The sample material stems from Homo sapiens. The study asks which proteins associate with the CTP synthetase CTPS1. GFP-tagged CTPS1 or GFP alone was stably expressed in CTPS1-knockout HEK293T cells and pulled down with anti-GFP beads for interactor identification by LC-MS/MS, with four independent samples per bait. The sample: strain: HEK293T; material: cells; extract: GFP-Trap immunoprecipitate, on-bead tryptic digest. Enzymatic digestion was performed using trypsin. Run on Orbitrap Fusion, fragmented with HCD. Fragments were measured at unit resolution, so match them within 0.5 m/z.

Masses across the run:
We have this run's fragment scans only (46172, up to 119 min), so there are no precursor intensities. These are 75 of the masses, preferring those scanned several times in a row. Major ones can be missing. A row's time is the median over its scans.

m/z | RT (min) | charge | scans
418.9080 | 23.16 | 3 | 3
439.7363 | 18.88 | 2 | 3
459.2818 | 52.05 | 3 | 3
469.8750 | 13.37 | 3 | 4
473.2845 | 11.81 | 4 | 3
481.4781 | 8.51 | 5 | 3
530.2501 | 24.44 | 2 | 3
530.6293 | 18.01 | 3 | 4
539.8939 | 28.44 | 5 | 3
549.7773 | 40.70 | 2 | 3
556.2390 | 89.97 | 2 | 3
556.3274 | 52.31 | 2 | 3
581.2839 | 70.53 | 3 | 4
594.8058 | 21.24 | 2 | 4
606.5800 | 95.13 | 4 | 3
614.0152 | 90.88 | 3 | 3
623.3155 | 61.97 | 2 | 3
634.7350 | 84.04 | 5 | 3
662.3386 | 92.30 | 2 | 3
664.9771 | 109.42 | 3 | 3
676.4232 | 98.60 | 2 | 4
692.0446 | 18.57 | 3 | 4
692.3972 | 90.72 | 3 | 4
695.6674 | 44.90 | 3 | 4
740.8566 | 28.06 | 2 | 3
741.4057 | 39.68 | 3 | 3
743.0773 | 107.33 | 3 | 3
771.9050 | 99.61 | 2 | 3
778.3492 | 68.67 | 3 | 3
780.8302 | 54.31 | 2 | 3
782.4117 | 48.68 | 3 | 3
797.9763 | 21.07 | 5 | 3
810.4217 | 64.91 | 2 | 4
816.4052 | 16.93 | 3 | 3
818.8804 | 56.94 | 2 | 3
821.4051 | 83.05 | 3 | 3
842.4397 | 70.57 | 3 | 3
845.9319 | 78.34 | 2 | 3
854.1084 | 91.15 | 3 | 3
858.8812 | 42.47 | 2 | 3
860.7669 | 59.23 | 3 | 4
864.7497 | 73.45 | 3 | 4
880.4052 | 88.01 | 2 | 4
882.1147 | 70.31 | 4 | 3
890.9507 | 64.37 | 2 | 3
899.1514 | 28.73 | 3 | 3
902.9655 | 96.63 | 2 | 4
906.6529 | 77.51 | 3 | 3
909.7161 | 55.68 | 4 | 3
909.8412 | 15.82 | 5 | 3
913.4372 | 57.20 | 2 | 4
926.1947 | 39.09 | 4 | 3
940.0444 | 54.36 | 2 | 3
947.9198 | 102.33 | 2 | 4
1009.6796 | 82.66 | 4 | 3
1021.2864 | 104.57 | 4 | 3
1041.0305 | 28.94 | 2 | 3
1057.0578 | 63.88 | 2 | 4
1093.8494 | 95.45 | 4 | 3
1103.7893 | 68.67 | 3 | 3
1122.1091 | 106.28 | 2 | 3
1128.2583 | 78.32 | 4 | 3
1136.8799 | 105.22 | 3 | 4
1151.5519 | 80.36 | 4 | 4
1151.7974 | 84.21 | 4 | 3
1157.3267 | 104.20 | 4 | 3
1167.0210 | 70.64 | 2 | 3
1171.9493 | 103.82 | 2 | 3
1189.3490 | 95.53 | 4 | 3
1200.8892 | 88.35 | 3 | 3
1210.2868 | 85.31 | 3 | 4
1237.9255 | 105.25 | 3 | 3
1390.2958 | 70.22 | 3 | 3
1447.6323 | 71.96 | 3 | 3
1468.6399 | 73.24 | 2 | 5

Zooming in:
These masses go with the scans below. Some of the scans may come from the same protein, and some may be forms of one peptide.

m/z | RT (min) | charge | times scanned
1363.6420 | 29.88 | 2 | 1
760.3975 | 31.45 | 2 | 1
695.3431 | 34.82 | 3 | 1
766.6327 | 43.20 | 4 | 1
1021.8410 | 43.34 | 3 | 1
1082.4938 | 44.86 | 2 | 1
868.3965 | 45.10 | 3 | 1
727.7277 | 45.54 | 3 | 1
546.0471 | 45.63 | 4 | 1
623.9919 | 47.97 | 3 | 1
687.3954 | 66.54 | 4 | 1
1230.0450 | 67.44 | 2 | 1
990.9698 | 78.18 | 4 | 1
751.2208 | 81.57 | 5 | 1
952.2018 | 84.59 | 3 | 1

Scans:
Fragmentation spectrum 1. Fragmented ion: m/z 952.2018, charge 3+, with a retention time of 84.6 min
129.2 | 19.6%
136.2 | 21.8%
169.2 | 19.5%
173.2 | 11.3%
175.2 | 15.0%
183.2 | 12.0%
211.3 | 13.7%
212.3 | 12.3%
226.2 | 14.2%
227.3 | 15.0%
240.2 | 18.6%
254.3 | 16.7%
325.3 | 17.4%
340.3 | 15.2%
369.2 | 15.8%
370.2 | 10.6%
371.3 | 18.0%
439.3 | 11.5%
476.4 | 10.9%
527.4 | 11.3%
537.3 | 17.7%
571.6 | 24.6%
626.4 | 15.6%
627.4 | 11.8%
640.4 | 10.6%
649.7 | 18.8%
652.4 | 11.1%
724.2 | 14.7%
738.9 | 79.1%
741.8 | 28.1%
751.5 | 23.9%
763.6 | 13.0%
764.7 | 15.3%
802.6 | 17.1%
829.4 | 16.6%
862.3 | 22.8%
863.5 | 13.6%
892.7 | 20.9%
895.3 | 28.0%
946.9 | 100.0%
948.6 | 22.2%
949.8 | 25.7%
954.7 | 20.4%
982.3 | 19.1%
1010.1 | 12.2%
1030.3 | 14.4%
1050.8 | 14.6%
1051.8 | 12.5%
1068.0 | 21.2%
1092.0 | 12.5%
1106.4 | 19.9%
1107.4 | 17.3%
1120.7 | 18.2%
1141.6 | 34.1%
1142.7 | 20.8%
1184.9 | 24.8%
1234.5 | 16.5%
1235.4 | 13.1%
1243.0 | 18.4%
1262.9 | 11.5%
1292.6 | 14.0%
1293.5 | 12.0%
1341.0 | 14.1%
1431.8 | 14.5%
Fragment matches: [(738.9, "y20(3+)"), (741.8, "y14(2+)"), (892.7, "b17(2+)"), (982.3, "y18(2+)"), (1243.0, "y23(2+)"), (371.3, "b4"), (175.2, "y1"), (1050.8, "y19(2+)"), (1341.0, "b26(2+)"), (1292.6, "y24(2+)"), (1262.9, "b25(2+)"), (527.4, "b6"), (173.2, "b2")]
Peptide: ATVVVGDLHPLRDALPELLGLEAGSRR
P(correct): 90%
Alternative assignments: none
From: Ribosome biogenesis protein SLX9 homolog (SLX9, Q9NSI2)

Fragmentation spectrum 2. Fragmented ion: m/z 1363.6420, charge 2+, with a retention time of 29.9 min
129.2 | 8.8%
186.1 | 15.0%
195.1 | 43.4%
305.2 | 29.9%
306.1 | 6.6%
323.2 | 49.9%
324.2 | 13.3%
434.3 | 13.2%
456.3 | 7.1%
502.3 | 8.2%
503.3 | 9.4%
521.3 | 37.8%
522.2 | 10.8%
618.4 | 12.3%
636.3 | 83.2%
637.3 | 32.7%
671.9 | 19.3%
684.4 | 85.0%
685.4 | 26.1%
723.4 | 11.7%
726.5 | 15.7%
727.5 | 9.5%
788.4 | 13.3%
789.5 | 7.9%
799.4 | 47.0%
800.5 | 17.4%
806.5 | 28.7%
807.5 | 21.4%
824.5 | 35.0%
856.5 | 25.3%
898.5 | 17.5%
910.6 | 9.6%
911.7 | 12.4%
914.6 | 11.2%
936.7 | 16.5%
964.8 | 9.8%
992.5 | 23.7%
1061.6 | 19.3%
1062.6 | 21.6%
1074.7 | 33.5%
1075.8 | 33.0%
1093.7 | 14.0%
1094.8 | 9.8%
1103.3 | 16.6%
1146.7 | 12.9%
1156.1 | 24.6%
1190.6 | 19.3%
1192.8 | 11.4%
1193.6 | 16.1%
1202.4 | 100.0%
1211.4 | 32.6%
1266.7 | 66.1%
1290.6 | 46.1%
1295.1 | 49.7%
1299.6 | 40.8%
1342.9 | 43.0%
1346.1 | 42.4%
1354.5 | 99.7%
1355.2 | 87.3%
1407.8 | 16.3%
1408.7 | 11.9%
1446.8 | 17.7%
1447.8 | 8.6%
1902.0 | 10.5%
Fragment matches: [(1202.4, "y21(2+)"), (1354.5, "parent-H2O(2+)"), (684.4, "y6"), (636.3, "b6"), (323.2, "b3"), (1295.1, "y23(2+)"), (799.4, "y7"), (195.1, "b2"), (521.3, "y5 or b5"), (824.5, "b8"), (637.3, "b6 13C"), (305.2, "y3 or b3-H2O"), (806.5, "b8-H2O"), (685.4, "y6 13C"), (992.5, "b10"), (1061.6, "y9"), (1190.6, "y10"), (1446.8, "y12"), (898.5, "y8"), (800.5, "y7 13C"), (1103.3, "y19(2+) or b19(2+)"), (1407.8, "b13"), (1093.7, "b11"), (434.3, "y4"), (1146.7, "b20(2+)"), (618.4, "b6-H2O"), (1408.7, "b13 13C"), (723.4, "b7"), (914.6, "b16(2+)"), (1902.0, "y16"), (1094.8, "b11 13C"), (503.3, "b5-H2O or y5-H2O"), (129.2, "y1-H2O"), (1447.8, "y12 13C")]
Peptide: HGKPTDSTPATWKQEYVDYSESAK selected as M+1
P(correct): 95%
Alternative assignments: none
From: H/ACA ribonucleoprotein complex subunit DKC1 (DKC1, O60832)

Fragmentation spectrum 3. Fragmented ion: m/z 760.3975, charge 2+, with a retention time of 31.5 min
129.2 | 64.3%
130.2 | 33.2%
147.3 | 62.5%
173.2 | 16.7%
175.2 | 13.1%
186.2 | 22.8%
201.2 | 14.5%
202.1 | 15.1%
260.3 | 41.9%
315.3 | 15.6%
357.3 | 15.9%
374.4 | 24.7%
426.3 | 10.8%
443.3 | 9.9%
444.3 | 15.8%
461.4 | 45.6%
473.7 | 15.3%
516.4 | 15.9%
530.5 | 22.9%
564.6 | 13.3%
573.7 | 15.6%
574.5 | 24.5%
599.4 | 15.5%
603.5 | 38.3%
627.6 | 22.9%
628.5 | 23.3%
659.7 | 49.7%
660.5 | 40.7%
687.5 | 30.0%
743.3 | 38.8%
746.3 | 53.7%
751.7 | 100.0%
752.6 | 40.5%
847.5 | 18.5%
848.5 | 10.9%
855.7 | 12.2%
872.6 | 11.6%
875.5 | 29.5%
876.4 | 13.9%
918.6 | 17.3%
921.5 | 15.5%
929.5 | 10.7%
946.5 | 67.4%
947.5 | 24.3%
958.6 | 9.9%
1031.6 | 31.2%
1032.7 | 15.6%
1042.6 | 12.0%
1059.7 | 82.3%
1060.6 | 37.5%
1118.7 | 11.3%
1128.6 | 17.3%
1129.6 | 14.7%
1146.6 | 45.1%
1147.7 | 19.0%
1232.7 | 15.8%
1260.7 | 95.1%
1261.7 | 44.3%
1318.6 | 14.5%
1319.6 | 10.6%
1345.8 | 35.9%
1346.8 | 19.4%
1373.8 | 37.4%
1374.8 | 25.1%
Fragment matches: [(751.7, "parent-H2O(2+)"), (1260.7, "b11"), (1059.7, "b9"), (946.5, "b8"), (129.2, "y1-H2O"), (147.3, "y1"), (461.4, "y4"), (1146.6, "b10"), (1261.7, "b11 13C"), (260.3, "y2"), (603.5, "y10(2+)"), (1060.6, "b9 13C"), (1373.8, "b12"), (687.5, "b12(2+)"), (875.5, "b7"), (1374.8, "b12 13C"), (374.4, "y3"), (574.5, "y5"), (947.5, "b8 13C"), (628.5, "y6-NH3"), (530.5, "b9(2+) or y9-H2O(2+)"), (186.2, "b2"), (1147.7, "b10 13C"), (847.5, "a7"), (918.6, "a8"), (1128.6, "b10-H2O"), (357.3, "y3-NH3"), (1232.7, "a11"), (444.3, "y4-NH3"), (315.3, "b3"), (599.4, "b5"), (921.5, "y8"), (876.4, "b7 13C"), (1042.6, "b9-NH3"), (1118.7, "a10"), (426.3, "b4-NH3"), (929.5, "b8-NH3"), (443.3, "b4")]
Peptide: GQEQREFALSNLK
P(correct): 99%
Alternative assignments: none
From: Probable ATP-dependent RNA helicase DDX23 (DDX23, Q9BUQ8)

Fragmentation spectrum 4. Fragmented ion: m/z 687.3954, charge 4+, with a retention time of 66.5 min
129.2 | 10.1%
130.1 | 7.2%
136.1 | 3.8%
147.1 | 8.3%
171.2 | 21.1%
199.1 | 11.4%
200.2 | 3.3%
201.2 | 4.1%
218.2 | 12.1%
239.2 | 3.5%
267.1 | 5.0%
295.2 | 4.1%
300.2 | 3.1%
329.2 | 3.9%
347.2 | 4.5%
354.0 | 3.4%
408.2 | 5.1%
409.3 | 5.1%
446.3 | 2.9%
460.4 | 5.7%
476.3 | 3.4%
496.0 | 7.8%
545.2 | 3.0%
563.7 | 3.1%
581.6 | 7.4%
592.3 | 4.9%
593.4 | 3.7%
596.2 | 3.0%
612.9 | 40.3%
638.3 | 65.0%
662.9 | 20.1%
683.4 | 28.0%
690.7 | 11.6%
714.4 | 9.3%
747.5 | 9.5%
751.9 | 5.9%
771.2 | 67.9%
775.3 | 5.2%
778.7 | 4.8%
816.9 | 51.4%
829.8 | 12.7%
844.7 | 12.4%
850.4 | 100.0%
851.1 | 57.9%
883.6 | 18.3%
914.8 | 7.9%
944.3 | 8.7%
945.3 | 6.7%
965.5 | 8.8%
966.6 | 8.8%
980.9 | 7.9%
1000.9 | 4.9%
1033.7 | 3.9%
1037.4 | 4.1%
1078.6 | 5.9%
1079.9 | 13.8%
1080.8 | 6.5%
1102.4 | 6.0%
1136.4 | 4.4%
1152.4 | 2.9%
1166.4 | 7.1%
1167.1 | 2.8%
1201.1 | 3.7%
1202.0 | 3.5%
Fragment matches: [(850.4, "y24(3+)"), (771.2, "y22(3+)"), (816.9, "y23(3+)"), (171.2, "a2"), (883.6, "y25(3+)"), (1079.9, "b21(2+)"), (829.8, "y15(2+)"), (218.2, "y2"), (199.1, "b2"), (129.2, "y1-H2O"), (747.5, "y7"), (714.4, "b21-H2O(3+) or b21-NH3(3+)"), (944.3, "b18(2+)"), (147.1, "y1"), (914.8, "y17(2+)"), (460.4, "b9(2+)"), (1000.9, "b19(2+)"), (347.2, "y3"), (1136.4, "b22(2+)"), (295.2, "y5(2+)"), (201.2, "y2-NH3"), (329.2, "y3-H2O"), (300.2, "b3")]
Peptide: VVTHGGRVLAVTAIRENLISALEEAK
P(correct): 99%
Alternative assignments: none
From: Trifunctional purine biosynthetic protein adenosine-3 (GART, P22102)

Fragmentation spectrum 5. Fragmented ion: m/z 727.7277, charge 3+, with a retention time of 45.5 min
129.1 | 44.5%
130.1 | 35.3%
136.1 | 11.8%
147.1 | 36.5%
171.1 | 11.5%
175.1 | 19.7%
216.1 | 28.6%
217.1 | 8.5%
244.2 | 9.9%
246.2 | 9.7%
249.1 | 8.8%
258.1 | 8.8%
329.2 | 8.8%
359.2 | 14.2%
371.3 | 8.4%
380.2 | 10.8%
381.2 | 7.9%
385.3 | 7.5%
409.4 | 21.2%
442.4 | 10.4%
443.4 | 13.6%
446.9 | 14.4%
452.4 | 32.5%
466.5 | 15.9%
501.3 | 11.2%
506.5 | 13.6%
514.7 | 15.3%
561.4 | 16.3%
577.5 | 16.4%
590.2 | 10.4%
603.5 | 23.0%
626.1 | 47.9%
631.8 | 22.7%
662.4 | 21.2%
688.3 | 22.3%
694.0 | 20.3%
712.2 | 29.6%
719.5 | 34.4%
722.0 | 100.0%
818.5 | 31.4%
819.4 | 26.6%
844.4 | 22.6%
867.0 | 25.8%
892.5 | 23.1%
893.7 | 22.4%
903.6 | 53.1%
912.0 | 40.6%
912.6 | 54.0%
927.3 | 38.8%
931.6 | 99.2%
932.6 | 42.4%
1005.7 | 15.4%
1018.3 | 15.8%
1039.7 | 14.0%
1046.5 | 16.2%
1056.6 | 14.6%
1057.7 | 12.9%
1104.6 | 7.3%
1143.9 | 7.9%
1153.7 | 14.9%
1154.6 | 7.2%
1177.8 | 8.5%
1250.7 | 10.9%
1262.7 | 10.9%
Fragment matches: [(722.0, "parent-H2O(3+)"), (931.6, "b8"), (626.1, "y11(2+)"), (129.1, "y1-H2O"), (932.6, "b8 13C"), (912.0, "b16(2+)"), (927.3, "y16(2+)"), (147.1, "y1"), (818.5, "y7 or b7"), (216.1, "b2"), (631.8, "b11(2+)"), (577.5, "y10(2+)"), (466.5, "b8(2+)"), (1018.3, "b18(2+)"), (1153.7, "y10"), (1056.6, "y9"), (359.2, "y3 or y6(2+)"), (136.1, "imm Y"), (1250.7, "y11"), (1262.7, "b11"), (246.2, "y2"), (329.2, "b3"), (385.3, "y10(3+)"), (1154.6, "y10 13C")]
Peptide: TNLYIRGLPPHTTDQDLVK
P(correct): 99%
Alternative assignments: none
From: RNA-binding motif, single-stranded-interacting protein 1 (RBMS1, P29558)

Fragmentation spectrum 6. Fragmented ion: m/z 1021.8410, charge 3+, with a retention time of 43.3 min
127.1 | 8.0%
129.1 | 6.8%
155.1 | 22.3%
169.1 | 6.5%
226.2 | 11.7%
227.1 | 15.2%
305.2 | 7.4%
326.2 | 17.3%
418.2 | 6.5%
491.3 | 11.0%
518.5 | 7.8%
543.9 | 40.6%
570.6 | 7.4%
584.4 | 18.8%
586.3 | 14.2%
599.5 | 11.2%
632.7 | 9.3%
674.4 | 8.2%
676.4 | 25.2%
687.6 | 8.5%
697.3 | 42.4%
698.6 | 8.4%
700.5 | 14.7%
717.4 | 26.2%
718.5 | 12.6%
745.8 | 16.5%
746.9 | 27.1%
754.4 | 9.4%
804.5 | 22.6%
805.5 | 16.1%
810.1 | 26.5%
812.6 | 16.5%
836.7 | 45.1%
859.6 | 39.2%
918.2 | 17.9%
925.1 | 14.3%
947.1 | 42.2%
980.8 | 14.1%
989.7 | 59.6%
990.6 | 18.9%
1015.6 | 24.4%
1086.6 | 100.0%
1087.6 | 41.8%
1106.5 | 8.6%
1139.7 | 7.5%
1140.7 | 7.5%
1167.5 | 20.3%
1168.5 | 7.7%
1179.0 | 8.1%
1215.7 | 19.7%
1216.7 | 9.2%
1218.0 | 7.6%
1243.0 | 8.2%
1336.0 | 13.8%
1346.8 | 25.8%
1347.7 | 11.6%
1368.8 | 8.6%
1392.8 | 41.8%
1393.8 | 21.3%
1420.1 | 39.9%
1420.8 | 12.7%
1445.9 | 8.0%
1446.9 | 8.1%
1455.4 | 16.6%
Fragment matches: [(1086.6, "y11"), (989.7, "b20(2+) or y10"), (836.7, "y16(2+)"), (697.3, "b15(2+)"), (947.1, "y28(3+)"), (1392.8, "b15"), (1087.6, "y11 13C"), (543.9, "y11(2+)"), (1420.1, "y28(2+)"), (859.6, "b18(2+)"), (810.1, "b17(2+)"), (1346.8, "y13"), (676.4, "y7"), (1015.6, "y20(2+)"), (804.5, "b9-NH3"), (155.1, "b2"), (1393.8, "b15 13C"), (1215.7, "y12"), (1455.4, "y29(2+)"), (745.8, "b16(2+)"), (805.5, "y8"), (925.1, "b19(2+)"), (1336.0, "y26(2+)"), (226.2, "b3"), (1347.7, "y13 13C"), (1216.7, "y12 13C"), (1243.0, "y24(2+)"), (1179.0, "y23(2+)"), (127.1, "a2"), (1445.9, "y14"), (518.5, "y5"), (305.2, "b4-H2O"), (129.1, "y1-H2O")]
Peptide: GPAPAGEQLRGATGEPEVMEPALEGTGKEGK
P(correct): 99%
Alternative assignments: none
From: Nucleolar protein 6 (NOL6, Q9H6R4)

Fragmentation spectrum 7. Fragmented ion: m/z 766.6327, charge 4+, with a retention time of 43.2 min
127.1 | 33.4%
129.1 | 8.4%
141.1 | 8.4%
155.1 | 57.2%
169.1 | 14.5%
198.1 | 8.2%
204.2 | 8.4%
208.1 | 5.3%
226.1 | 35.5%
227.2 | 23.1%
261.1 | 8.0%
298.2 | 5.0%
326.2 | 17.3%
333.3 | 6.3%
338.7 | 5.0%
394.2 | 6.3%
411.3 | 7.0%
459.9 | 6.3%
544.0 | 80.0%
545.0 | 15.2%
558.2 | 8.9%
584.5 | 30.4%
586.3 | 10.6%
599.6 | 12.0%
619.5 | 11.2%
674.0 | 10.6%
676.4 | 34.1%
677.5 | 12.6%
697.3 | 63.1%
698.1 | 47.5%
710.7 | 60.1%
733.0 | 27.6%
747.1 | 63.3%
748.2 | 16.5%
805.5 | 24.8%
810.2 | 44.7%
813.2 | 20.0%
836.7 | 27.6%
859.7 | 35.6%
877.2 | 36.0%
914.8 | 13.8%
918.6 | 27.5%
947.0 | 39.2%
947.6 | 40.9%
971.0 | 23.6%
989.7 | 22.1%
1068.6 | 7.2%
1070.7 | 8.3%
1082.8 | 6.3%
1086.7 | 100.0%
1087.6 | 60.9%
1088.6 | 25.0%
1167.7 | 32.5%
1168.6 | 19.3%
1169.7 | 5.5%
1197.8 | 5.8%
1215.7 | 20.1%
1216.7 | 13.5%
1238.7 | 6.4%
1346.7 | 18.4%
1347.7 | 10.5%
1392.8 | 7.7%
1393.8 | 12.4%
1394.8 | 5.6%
Same neutral mass as scan 6, at another charge and at about the same time. Shared peaks include that scan's y7, y8, y11, y11(2+), y12, y13, y16(2+) and y28(3+).
Fragment matches: [(1086.7, "y11"), (544.0, "y11(2+)"), (697.3, "b15(2+)"), (1087.6, "y11 13C"), (155.1, "b2"), (810.2, "b17(2+)"), (947.0, "y28(3+)"), (859.7, "b18(2+)"), (226.1, "b3"), (676.4, "y7"), (127.1, "a2"), (836.7, "y16(2+)"), (918.6, "y9"), (805.5, "y8"), (989.7, "b20(2+) or y10"), (1215.7, "y12"), (1346.7, "y13"), (914.8, "y27(3+)"), (1216.7, "y12 13C"), (677.5, "y7 13C"), (619.5, "y6"), (674.0, "y13(2+)"), (1347.7, "y13 13C"), (558.2, "y16(3+)"), (204.2, "y2"), (129.1, "y1-H2O"), (198.1, "a3"), (1392.8, "b15"), (1068.6, "y11-H2O"), (411.3, "b9(2+)"), (459.9, "y9(2+)"), (333.3, "y3"), (394.2, "b5"), (1197.8, "y12-H2O"), (208.1, "b3-H2O"), (338.7, "y7(2+)")]
Peptide: GPAPAGEQLRGATGEPEVMEPALEGTGKEGK
P(correct): 99%
Alternative assignments: none
From: Nucleolar protein 6 (NOL6, Q9H6R4)

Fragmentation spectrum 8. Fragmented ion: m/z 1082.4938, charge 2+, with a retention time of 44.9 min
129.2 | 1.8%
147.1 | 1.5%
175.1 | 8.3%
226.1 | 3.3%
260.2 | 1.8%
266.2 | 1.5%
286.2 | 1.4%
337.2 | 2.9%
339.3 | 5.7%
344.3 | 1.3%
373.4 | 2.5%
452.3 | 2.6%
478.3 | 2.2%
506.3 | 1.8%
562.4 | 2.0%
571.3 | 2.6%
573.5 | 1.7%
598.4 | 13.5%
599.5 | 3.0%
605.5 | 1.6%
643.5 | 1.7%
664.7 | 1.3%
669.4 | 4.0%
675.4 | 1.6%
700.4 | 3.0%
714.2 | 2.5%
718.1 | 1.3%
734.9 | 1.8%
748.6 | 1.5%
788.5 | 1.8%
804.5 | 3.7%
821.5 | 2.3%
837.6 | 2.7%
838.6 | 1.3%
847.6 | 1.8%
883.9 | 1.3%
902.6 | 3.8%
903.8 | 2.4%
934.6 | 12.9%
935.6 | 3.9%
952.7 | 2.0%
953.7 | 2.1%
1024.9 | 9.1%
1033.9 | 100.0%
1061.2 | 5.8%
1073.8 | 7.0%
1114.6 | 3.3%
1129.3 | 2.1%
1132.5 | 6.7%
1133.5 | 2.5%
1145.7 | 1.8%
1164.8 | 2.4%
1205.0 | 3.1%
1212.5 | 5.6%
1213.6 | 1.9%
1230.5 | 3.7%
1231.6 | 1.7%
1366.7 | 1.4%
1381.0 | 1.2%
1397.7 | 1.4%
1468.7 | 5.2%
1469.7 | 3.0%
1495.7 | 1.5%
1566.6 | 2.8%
Fragment matches: [(1033.9, "parent-H3PO4(2+)"), (598.4, "y5"), (934.6, "y9"), (1073.8, "parent-H2O(2+)"), (1132.5, "b10-H3PO4"), (1212.5, "b10-H2O"), (1468.7, "b14-H3PO4"), (935.6, "y9 13C"), (902.6, "b8-H3PO4"), (1230.5, "b10"), (700.4, "b6-H3PO4"), (1469.7, "b14-H3PO4 13C"), (599.5, "y5 13C"), (1566.6, "b14"), (837.6, "y8"), (571.3, "b5-H3PO4"), (373.4, "y3"), (1133.5, "b10-H3PO4 13C"), (1164.8, "y11"), (1129.3, "b9"), (1213.6, "b10-H2O 13C"), (260.2, "y2"), (1231.6, "b10 13C"), (1397.7, "b13-H3PO4"), (838.6, "y8 13C")]
Peptide: RES(ph)ESESDETPPAAPQLIK
P(correct): 40%
Alternative assignments: RESES(ph)ESDETPPAAPQLIK (confidence 35%); RESESES(ph)DETPPAAPQLIK (confidence 20%)
From: H/ACA ribonucleoprotein complex subunit DKC1 (DKC1, O60832)

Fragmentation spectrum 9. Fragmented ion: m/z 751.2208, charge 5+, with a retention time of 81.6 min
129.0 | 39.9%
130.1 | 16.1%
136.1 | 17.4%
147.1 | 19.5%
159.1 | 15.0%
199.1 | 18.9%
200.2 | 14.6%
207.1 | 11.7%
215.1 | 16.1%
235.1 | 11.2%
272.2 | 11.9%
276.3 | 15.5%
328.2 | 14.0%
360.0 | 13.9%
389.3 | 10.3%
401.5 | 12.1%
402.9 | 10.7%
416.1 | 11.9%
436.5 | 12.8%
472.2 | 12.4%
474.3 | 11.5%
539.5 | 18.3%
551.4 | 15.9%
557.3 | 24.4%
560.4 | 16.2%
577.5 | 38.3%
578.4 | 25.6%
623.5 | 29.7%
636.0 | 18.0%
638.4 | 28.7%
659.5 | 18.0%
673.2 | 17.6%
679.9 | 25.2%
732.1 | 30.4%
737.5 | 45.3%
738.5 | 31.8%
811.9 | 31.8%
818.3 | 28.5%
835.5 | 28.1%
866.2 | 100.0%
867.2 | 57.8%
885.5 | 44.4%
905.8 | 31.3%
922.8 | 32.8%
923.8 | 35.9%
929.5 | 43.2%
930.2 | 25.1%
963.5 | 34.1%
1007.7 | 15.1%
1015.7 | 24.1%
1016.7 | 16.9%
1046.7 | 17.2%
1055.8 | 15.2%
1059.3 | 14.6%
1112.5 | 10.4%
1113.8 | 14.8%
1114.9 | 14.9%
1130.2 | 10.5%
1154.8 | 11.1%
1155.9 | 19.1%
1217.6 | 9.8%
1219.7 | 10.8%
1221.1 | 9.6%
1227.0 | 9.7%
Fragment matches: [(866.2, "y16(2+)"), (737.5, "b7"), (129.0, "y1-H2O"), (577.5, "y5"), (963.5, "b9"), (922.8, "y17(2+)"), (638.4, "b6"), (1015.7, "y18(2+)"), (147.1, "y1"), (199.1, "b2"), (136.1, "imm Y"), (1046.7, "b10-H2O"), (551.4, "b5"), (276.3, "b5(2+)"), (159.1, "imm W"), (402.9, "y7(2+)")]
Peptide: VVRVPSVPETELTDQAWLPAGVRVPLHQVPYAVK selected as M+1
P(correct): 90%
Alternative assignments: none
From: Nucleolar protein 6 (NOL6, Q9H6R4)

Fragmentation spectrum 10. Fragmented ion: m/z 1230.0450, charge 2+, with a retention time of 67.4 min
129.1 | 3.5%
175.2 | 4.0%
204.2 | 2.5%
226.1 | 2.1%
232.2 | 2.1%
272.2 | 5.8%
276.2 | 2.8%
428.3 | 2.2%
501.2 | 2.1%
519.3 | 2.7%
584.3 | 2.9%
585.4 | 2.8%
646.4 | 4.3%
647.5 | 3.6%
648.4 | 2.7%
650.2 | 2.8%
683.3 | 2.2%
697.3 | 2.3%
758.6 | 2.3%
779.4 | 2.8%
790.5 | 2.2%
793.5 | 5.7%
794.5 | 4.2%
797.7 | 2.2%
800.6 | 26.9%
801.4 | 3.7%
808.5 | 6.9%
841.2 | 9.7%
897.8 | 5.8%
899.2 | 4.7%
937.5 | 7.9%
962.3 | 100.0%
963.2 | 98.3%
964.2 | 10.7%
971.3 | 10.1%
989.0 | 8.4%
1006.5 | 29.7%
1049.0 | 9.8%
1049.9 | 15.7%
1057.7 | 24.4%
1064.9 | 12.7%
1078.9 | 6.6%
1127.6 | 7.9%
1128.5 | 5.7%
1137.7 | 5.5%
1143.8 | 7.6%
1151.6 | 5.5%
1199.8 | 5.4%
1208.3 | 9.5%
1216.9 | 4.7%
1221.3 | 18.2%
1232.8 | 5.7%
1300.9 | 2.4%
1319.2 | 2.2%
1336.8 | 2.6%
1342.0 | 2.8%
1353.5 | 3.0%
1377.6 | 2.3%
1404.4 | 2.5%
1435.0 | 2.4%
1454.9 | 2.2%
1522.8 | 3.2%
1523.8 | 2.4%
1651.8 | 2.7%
Fragment matches: [(962.3, "y17-H2O(2+)"), (1221.3, "parent-H2O(2+)"), (971.3, "y17(2+)"), (841.2, "y15(2+)"), (937.5, "y8"), (808.5, "y7"), (1137.7, "y10"), (175.2, "y1"), (1522.8, "b13"), (650.2, "b5"), (276.2, "y2"), (779.4, "b6"), (1651.8, "b14"), (519.3, "b4"), (1523.8, "b13 13C"), (501.2, "b4-H2O")]
Peptide: (ac)-MESEMETQSARAEEGFTQVTR
P(correct): 99%
Alternative assignments: none
From: RNA-binding protein PNO1 (PNO1, Q9NRX1)

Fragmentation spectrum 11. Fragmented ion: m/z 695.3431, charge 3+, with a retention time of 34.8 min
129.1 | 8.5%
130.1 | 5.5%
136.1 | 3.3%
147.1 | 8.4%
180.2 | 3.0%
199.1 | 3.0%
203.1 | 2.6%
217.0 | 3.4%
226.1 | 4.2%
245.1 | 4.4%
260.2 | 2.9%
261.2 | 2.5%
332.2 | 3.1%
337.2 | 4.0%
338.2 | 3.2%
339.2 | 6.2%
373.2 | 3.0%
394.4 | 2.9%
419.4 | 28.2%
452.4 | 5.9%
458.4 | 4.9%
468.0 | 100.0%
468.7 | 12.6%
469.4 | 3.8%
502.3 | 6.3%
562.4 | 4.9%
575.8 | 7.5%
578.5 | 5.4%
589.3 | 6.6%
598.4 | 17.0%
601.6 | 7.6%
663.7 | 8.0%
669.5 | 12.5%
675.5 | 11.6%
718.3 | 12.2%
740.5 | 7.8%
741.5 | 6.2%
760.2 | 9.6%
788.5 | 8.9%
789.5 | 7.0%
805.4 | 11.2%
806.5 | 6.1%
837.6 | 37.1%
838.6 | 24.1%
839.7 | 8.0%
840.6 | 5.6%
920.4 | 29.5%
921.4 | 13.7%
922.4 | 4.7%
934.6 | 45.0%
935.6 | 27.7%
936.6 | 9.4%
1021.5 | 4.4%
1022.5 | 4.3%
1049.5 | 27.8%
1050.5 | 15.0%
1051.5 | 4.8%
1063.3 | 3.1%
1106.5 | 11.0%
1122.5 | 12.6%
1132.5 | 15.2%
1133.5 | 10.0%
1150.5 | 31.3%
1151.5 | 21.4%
Fragment matches: [(468.0, "y9(2+)"), (934.6, "y9"), (837.6, "y8"), (1150.5, "b10"), (920.4, "b8"), (419.4, "y8(2+)"), (1049.5, "b9"), (935.6, "y9 13C"), (838.6, "y8 13C"), (1151.5, "b10 13C"), (598.4, "y5"), (1132.5, "b10-H2O"), (1050.5, "b9 13C"), (921.4, "b8 13C"), (669.5, "y6"), (718.3, "b6"), (805.4, "b7"), (1133.5, "b10-H2O 13C"), (129.1, "a1 or y1-H2O"), (147.1, "y1"), (740.5, "y7"), (575.8, "b10(2+)"), (589.3, "b5"), (502.3, "b4"), (806.5, "b7 13C"), (373.2, "b3"), (260.2, "y2")]
Peptide: RESESESDETPPAAPQLIK
P(correct): 99%
Alternative assignments: none
From: H/ACA ribonucleoprotein complex subunit DKC1 (DKC1, O60832)

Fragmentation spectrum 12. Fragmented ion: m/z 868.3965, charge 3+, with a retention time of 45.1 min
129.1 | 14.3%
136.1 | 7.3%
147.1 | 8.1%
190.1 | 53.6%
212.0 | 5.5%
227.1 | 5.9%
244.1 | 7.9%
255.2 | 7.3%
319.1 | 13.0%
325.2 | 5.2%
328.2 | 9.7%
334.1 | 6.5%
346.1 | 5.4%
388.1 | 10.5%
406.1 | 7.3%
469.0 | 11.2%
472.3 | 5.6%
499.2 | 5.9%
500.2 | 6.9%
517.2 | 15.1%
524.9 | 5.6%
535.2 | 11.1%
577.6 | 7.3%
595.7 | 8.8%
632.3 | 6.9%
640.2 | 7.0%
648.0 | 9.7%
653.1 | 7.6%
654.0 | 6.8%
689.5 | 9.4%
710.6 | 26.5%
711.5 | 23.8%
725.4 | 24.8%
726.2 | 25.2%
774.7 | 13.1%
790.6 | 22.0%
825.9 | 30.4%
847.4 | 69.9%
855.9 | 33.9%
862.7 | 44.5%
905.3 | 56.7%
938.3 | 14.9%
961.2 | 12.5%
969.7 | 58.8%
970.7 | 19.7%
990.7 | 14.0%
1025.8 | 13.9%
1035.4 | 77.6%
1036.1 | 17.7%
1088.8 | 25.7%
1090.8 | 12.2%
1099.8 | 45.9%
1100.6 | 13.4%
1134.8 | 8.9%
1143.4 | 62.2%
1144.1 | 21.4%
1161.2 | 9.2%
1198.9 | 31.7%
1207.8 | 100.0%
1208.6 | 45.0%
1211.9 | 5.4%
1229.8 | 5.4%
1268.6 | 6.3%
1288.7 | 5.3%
Fragment matches: [(1207.8, "y21(2+)"), (1035.4, "y18(2+)"), (1143.4, "y20(2+)"), (969.7, "y17(2+)"), (905.3, "y16(2+)"), (190.1, "b1"), (1099.8, "y19(2+)"), (790.6, "y14(2+)"), (517.2, "b4-H2O"), (129.1, "y1-H2O"), (319.1, "b2"), (469.0, "y8(2+) or y12-H2O(3+)"), (535.2, "b4"), (388.1, "b3-H2O"), (147.1, "y1"), (406.1, "b3")]
Peptide: (ac)-M(ox)ESEMETQSARAEEGFTQVTRK
P(correct): 99%
Alternative assignments: none
From: RNA-binding protein PNO1 (PNO1, Q9NRX1)

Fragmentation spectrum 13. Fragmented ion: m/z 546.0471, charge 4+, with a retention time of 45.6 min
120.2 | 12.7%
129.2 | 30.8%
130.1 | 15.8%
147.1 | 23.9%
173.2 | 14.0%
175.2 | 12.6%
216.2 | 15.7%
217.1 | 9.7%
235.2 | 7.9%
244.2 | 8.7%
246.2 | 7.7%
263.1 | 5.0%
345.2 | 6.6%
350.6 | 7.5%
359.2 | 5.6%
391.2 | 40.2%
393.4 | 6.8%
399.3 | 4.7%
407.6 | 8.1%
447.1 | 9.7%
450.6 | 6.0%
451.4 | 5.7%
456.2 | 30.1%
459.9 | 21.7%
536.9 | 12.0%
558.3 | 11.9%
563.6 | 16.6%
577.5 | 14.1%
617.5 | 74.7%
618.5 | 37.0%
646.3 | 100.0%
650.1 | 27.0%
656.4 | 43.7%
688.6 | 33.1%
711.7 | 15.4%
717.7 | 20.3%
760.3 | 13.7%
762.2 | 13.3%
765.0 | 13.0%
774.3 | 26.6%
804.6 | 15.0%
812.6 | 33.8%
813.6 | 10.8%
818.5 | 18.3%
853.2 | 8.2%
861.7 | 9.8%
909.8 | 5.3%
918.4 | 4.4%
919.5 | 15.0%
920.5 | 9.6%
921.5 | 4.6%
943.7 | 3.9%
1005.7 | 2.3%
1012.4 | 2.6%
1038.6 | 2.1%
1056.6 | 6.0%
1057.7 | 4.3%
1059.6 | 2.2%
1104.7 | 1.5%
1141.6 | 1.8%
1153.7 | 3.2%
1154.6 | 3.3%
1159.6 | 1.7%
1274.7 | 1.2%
Same neutral mass as scan 5, at another charge and at about the same time. Shared peaks include that scan's b2, y1, y2, y9, y10 and y10(2+).
Fragment matches: [(646.3, "b17(3+)"), (656.4, "y17(3+)"), (129.2, "y1-H2O"), (147.1, "y1"), (818.5, "y7 or b7"), (563.6, "b10(2+)"), (216.2, "b2"), (919.5, "y8"), (577.5, "y10(2+)"), (920.5, "y8 13C"), (246.2, "y2"), (1056.6, "y9"), (1057.7, "y9 13C"), (1153.7, "y10"), (1038.6, "y9-H2O")]
Peptide: TNLYIRGLPPHTTDQDLVK
P(correct): 99%
Alternative assignments: none
From: RNA-binding motif, single-stranded-interacting protein 1 (RBMS1, P29558)

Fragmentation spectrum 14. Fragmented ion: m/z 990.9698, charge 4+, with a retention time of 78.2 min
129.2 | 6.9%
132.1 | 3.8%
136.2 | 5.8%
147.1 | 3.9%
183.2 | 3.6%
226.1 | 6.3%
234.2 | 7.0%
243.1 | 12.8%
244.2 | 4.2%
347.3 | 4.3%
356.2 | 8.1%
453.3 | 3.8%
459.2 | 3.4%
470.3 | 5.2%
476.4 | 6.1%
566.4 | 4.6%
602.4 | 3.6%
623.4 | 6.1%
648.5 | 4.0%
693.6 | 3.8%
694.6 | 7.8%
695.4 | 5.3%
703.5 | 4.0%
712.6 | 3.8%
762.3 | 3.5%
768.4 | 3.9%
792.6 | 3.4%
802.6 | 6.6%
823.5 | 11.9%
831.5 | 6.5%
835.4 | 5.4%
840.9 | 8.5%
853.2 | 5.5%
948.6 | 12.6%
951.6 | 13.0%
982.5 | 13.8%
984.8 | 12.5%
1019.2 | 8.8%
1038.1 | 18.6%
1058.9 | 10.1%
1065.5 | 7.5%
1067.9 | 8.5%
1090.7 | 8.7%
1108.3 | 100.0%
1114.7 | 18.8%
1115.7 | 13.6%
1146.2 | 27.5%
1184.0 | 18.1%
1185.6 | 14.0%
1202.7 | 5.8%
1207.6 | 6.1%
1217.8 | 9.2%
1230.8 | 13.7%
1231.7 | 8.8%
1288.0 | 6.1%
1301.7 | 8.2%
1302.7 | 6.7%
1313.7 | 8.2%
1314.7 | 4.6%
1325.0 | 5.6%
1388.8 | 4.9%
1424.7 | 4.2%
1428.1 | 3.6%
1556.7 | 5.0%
Fragment matches: [(1114.7, "y9"), (1185.6, "y10"), (1230.8, "b10"), (1115.7, "y9 13C"), (951.6, "y8"), (823.5, "y7"), (1231.7, "b10 13C"), (840.9, "b23(3+)"), (1301.7, "b11"), (1313.7, "y11"), (694.6, "y6"), (234.2, "y2"), (129.2, "y1-H2O"), (1302.7, "b11 13C"), (802.6, "b6"), (476.4, "y4"), (623.4, "y5"), (136.2, "imm Y"), (1325.0, "b24(2+)"), (1314.7, "y11 13C"), (566.4, "b9(2+)"), (347.3, "y3"), (147.1, "y1")]
Peptide: GDYFRYLSEVASGDNKQTTVSNSQQAYQEAFEISK
P(correct): 99%
Alternative assignments: none
From: 14-3-3 protein beta/alpha (YWHAB, P31946)

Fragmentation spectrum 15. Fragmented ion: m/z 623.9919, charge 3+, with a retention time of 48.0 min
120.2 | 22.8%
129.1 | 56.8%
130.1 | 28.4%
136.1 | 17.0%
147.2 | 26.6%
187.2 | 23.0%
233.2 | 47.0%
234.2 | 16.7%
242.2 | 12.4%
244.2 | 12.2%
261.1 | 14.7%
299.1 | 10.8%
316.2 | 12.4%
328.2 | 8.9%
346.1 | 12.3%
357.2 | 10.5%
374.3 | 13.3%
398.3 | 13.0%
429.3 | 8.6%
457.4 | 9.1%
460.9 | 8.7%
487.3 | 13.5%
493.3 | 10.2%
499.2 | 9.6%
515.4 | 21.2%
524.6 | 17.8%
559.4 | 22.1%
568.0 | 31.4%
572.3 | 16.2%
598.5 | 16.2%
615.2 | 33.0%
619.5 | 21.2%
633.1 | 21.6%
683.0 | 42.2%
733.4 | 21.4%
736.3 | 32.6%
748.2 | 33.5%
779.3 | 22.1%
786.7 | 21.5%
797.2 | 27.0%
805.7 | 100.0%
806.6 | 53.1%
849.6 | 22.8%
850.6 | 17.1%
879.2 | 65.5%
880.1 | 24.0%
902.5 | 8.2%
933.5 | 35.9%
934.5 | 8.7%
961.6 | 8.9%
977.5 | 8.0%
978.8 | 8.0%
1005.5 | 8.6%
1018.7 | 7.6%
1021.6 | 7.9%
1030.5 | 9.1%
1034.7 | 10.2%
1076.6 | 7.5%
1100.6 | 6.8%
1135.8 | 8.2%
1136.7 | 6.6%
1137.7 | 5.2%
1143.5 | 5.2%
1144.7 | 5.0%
Fragment matches: [(805.7, "y14(2+)"), (879.2, "y15(2+)"), (129.1, "y1-H2O"), (233.2, "a2"), (748.2, "y13(2+)"), (736.3, "y6"), (568.0, "b10(2+)"), (147.2, "y1"), (849.6, "y7"), (120.2, "imm F"), (633.1, "y11(2+)"), (261.1, "b2"), (374.3, "y3"), (242.2, "y2-H2O"), (357.2, "y3-NH3"), (1034.7, "y9"), (499.2, "y13(3+)"), (460.9, "y12(3+)"), (1135.8, "y10"), (977.5, "y8"), (1021.6, "b9"), (1136.7, "y10 13C")]
Peptide: LFDDDETGKISFKNLK
P(correct): 99%
Alternative assignments: none
From: Centrin-2 (CETN2, P41208) (or a close relative)

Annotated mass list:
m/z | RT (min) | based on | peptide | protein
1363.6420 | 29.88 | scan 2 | HGKPTDSTPATWKQEYVDYSESAK selected as M+1 | DKC1
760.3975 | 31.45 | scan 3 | GQEQREFALSNLK | DDX23
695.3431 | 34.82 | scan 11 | RESESESDETPPAAPQLIK | DKC1
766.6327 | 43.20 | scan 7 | GPAPAGEQLRGATGEPEVMEPALEGTGKEGK | NOL6
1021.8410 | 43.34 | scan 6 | GPAPAGEQLRGATGEPEVMEPALEGTGKEGK | NOL6
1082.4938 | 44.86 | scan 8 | RES(ph)ESESDETPPAAPQLIK (site uncertain) | DKC1
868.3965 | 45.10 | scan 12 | (ac)-M(ox)ESEMETQSARAEEGFTQVTRK | PNO1
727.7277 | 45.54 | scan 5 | TNLYIRGLPPHTTDQDLVK | RBMS1
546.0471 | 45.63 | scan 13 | TNLYIRGLPPHTTDQDLVK | RBMS1
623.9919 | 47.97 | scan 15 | LFDDDETGKISFKNLK | CETN2 (or a close relative)
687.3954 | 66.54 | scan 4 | VVTHGGRVLAVTAIRENLISALEEAK | GART
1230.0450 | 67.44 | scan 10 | (ac)-MESEMETQSARAEEGFTQVTR | PNO1
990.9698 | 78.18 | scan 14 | GDYFRYLSEVASGDNKQTTVSNSQQAYQEAFEISK | YWHAB
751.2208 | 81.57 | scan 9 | VVRVPSVPETELTDQAWLPAGVRVPLHQVPYAVK selected as M+1 | NOL6
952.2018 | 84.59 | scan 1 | ATVVVGDLHPLRDALPELLGLEAGSRR | SLX9

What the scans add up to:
- Scans 2, 8 and 11: 2 peptides of H/ACA ribonucleoprotein complex subunit DKC1 (DKC1, O60832). These scans cover residues 401-424 and 449-467 of its 514 residues.
- Scans 6, 7 and 9: 2 peptides of Nucleolar protein 6 (NOL6, Q9H6R4). These scans cover residues 2-32 and 116-149 of its 1146 residues.
- Scans 10 and 12: 2 peptides of RNA-binding protein PNO1 (PNO1, Q9NRX1). These scans cover residues 1-22 of its 252 residues.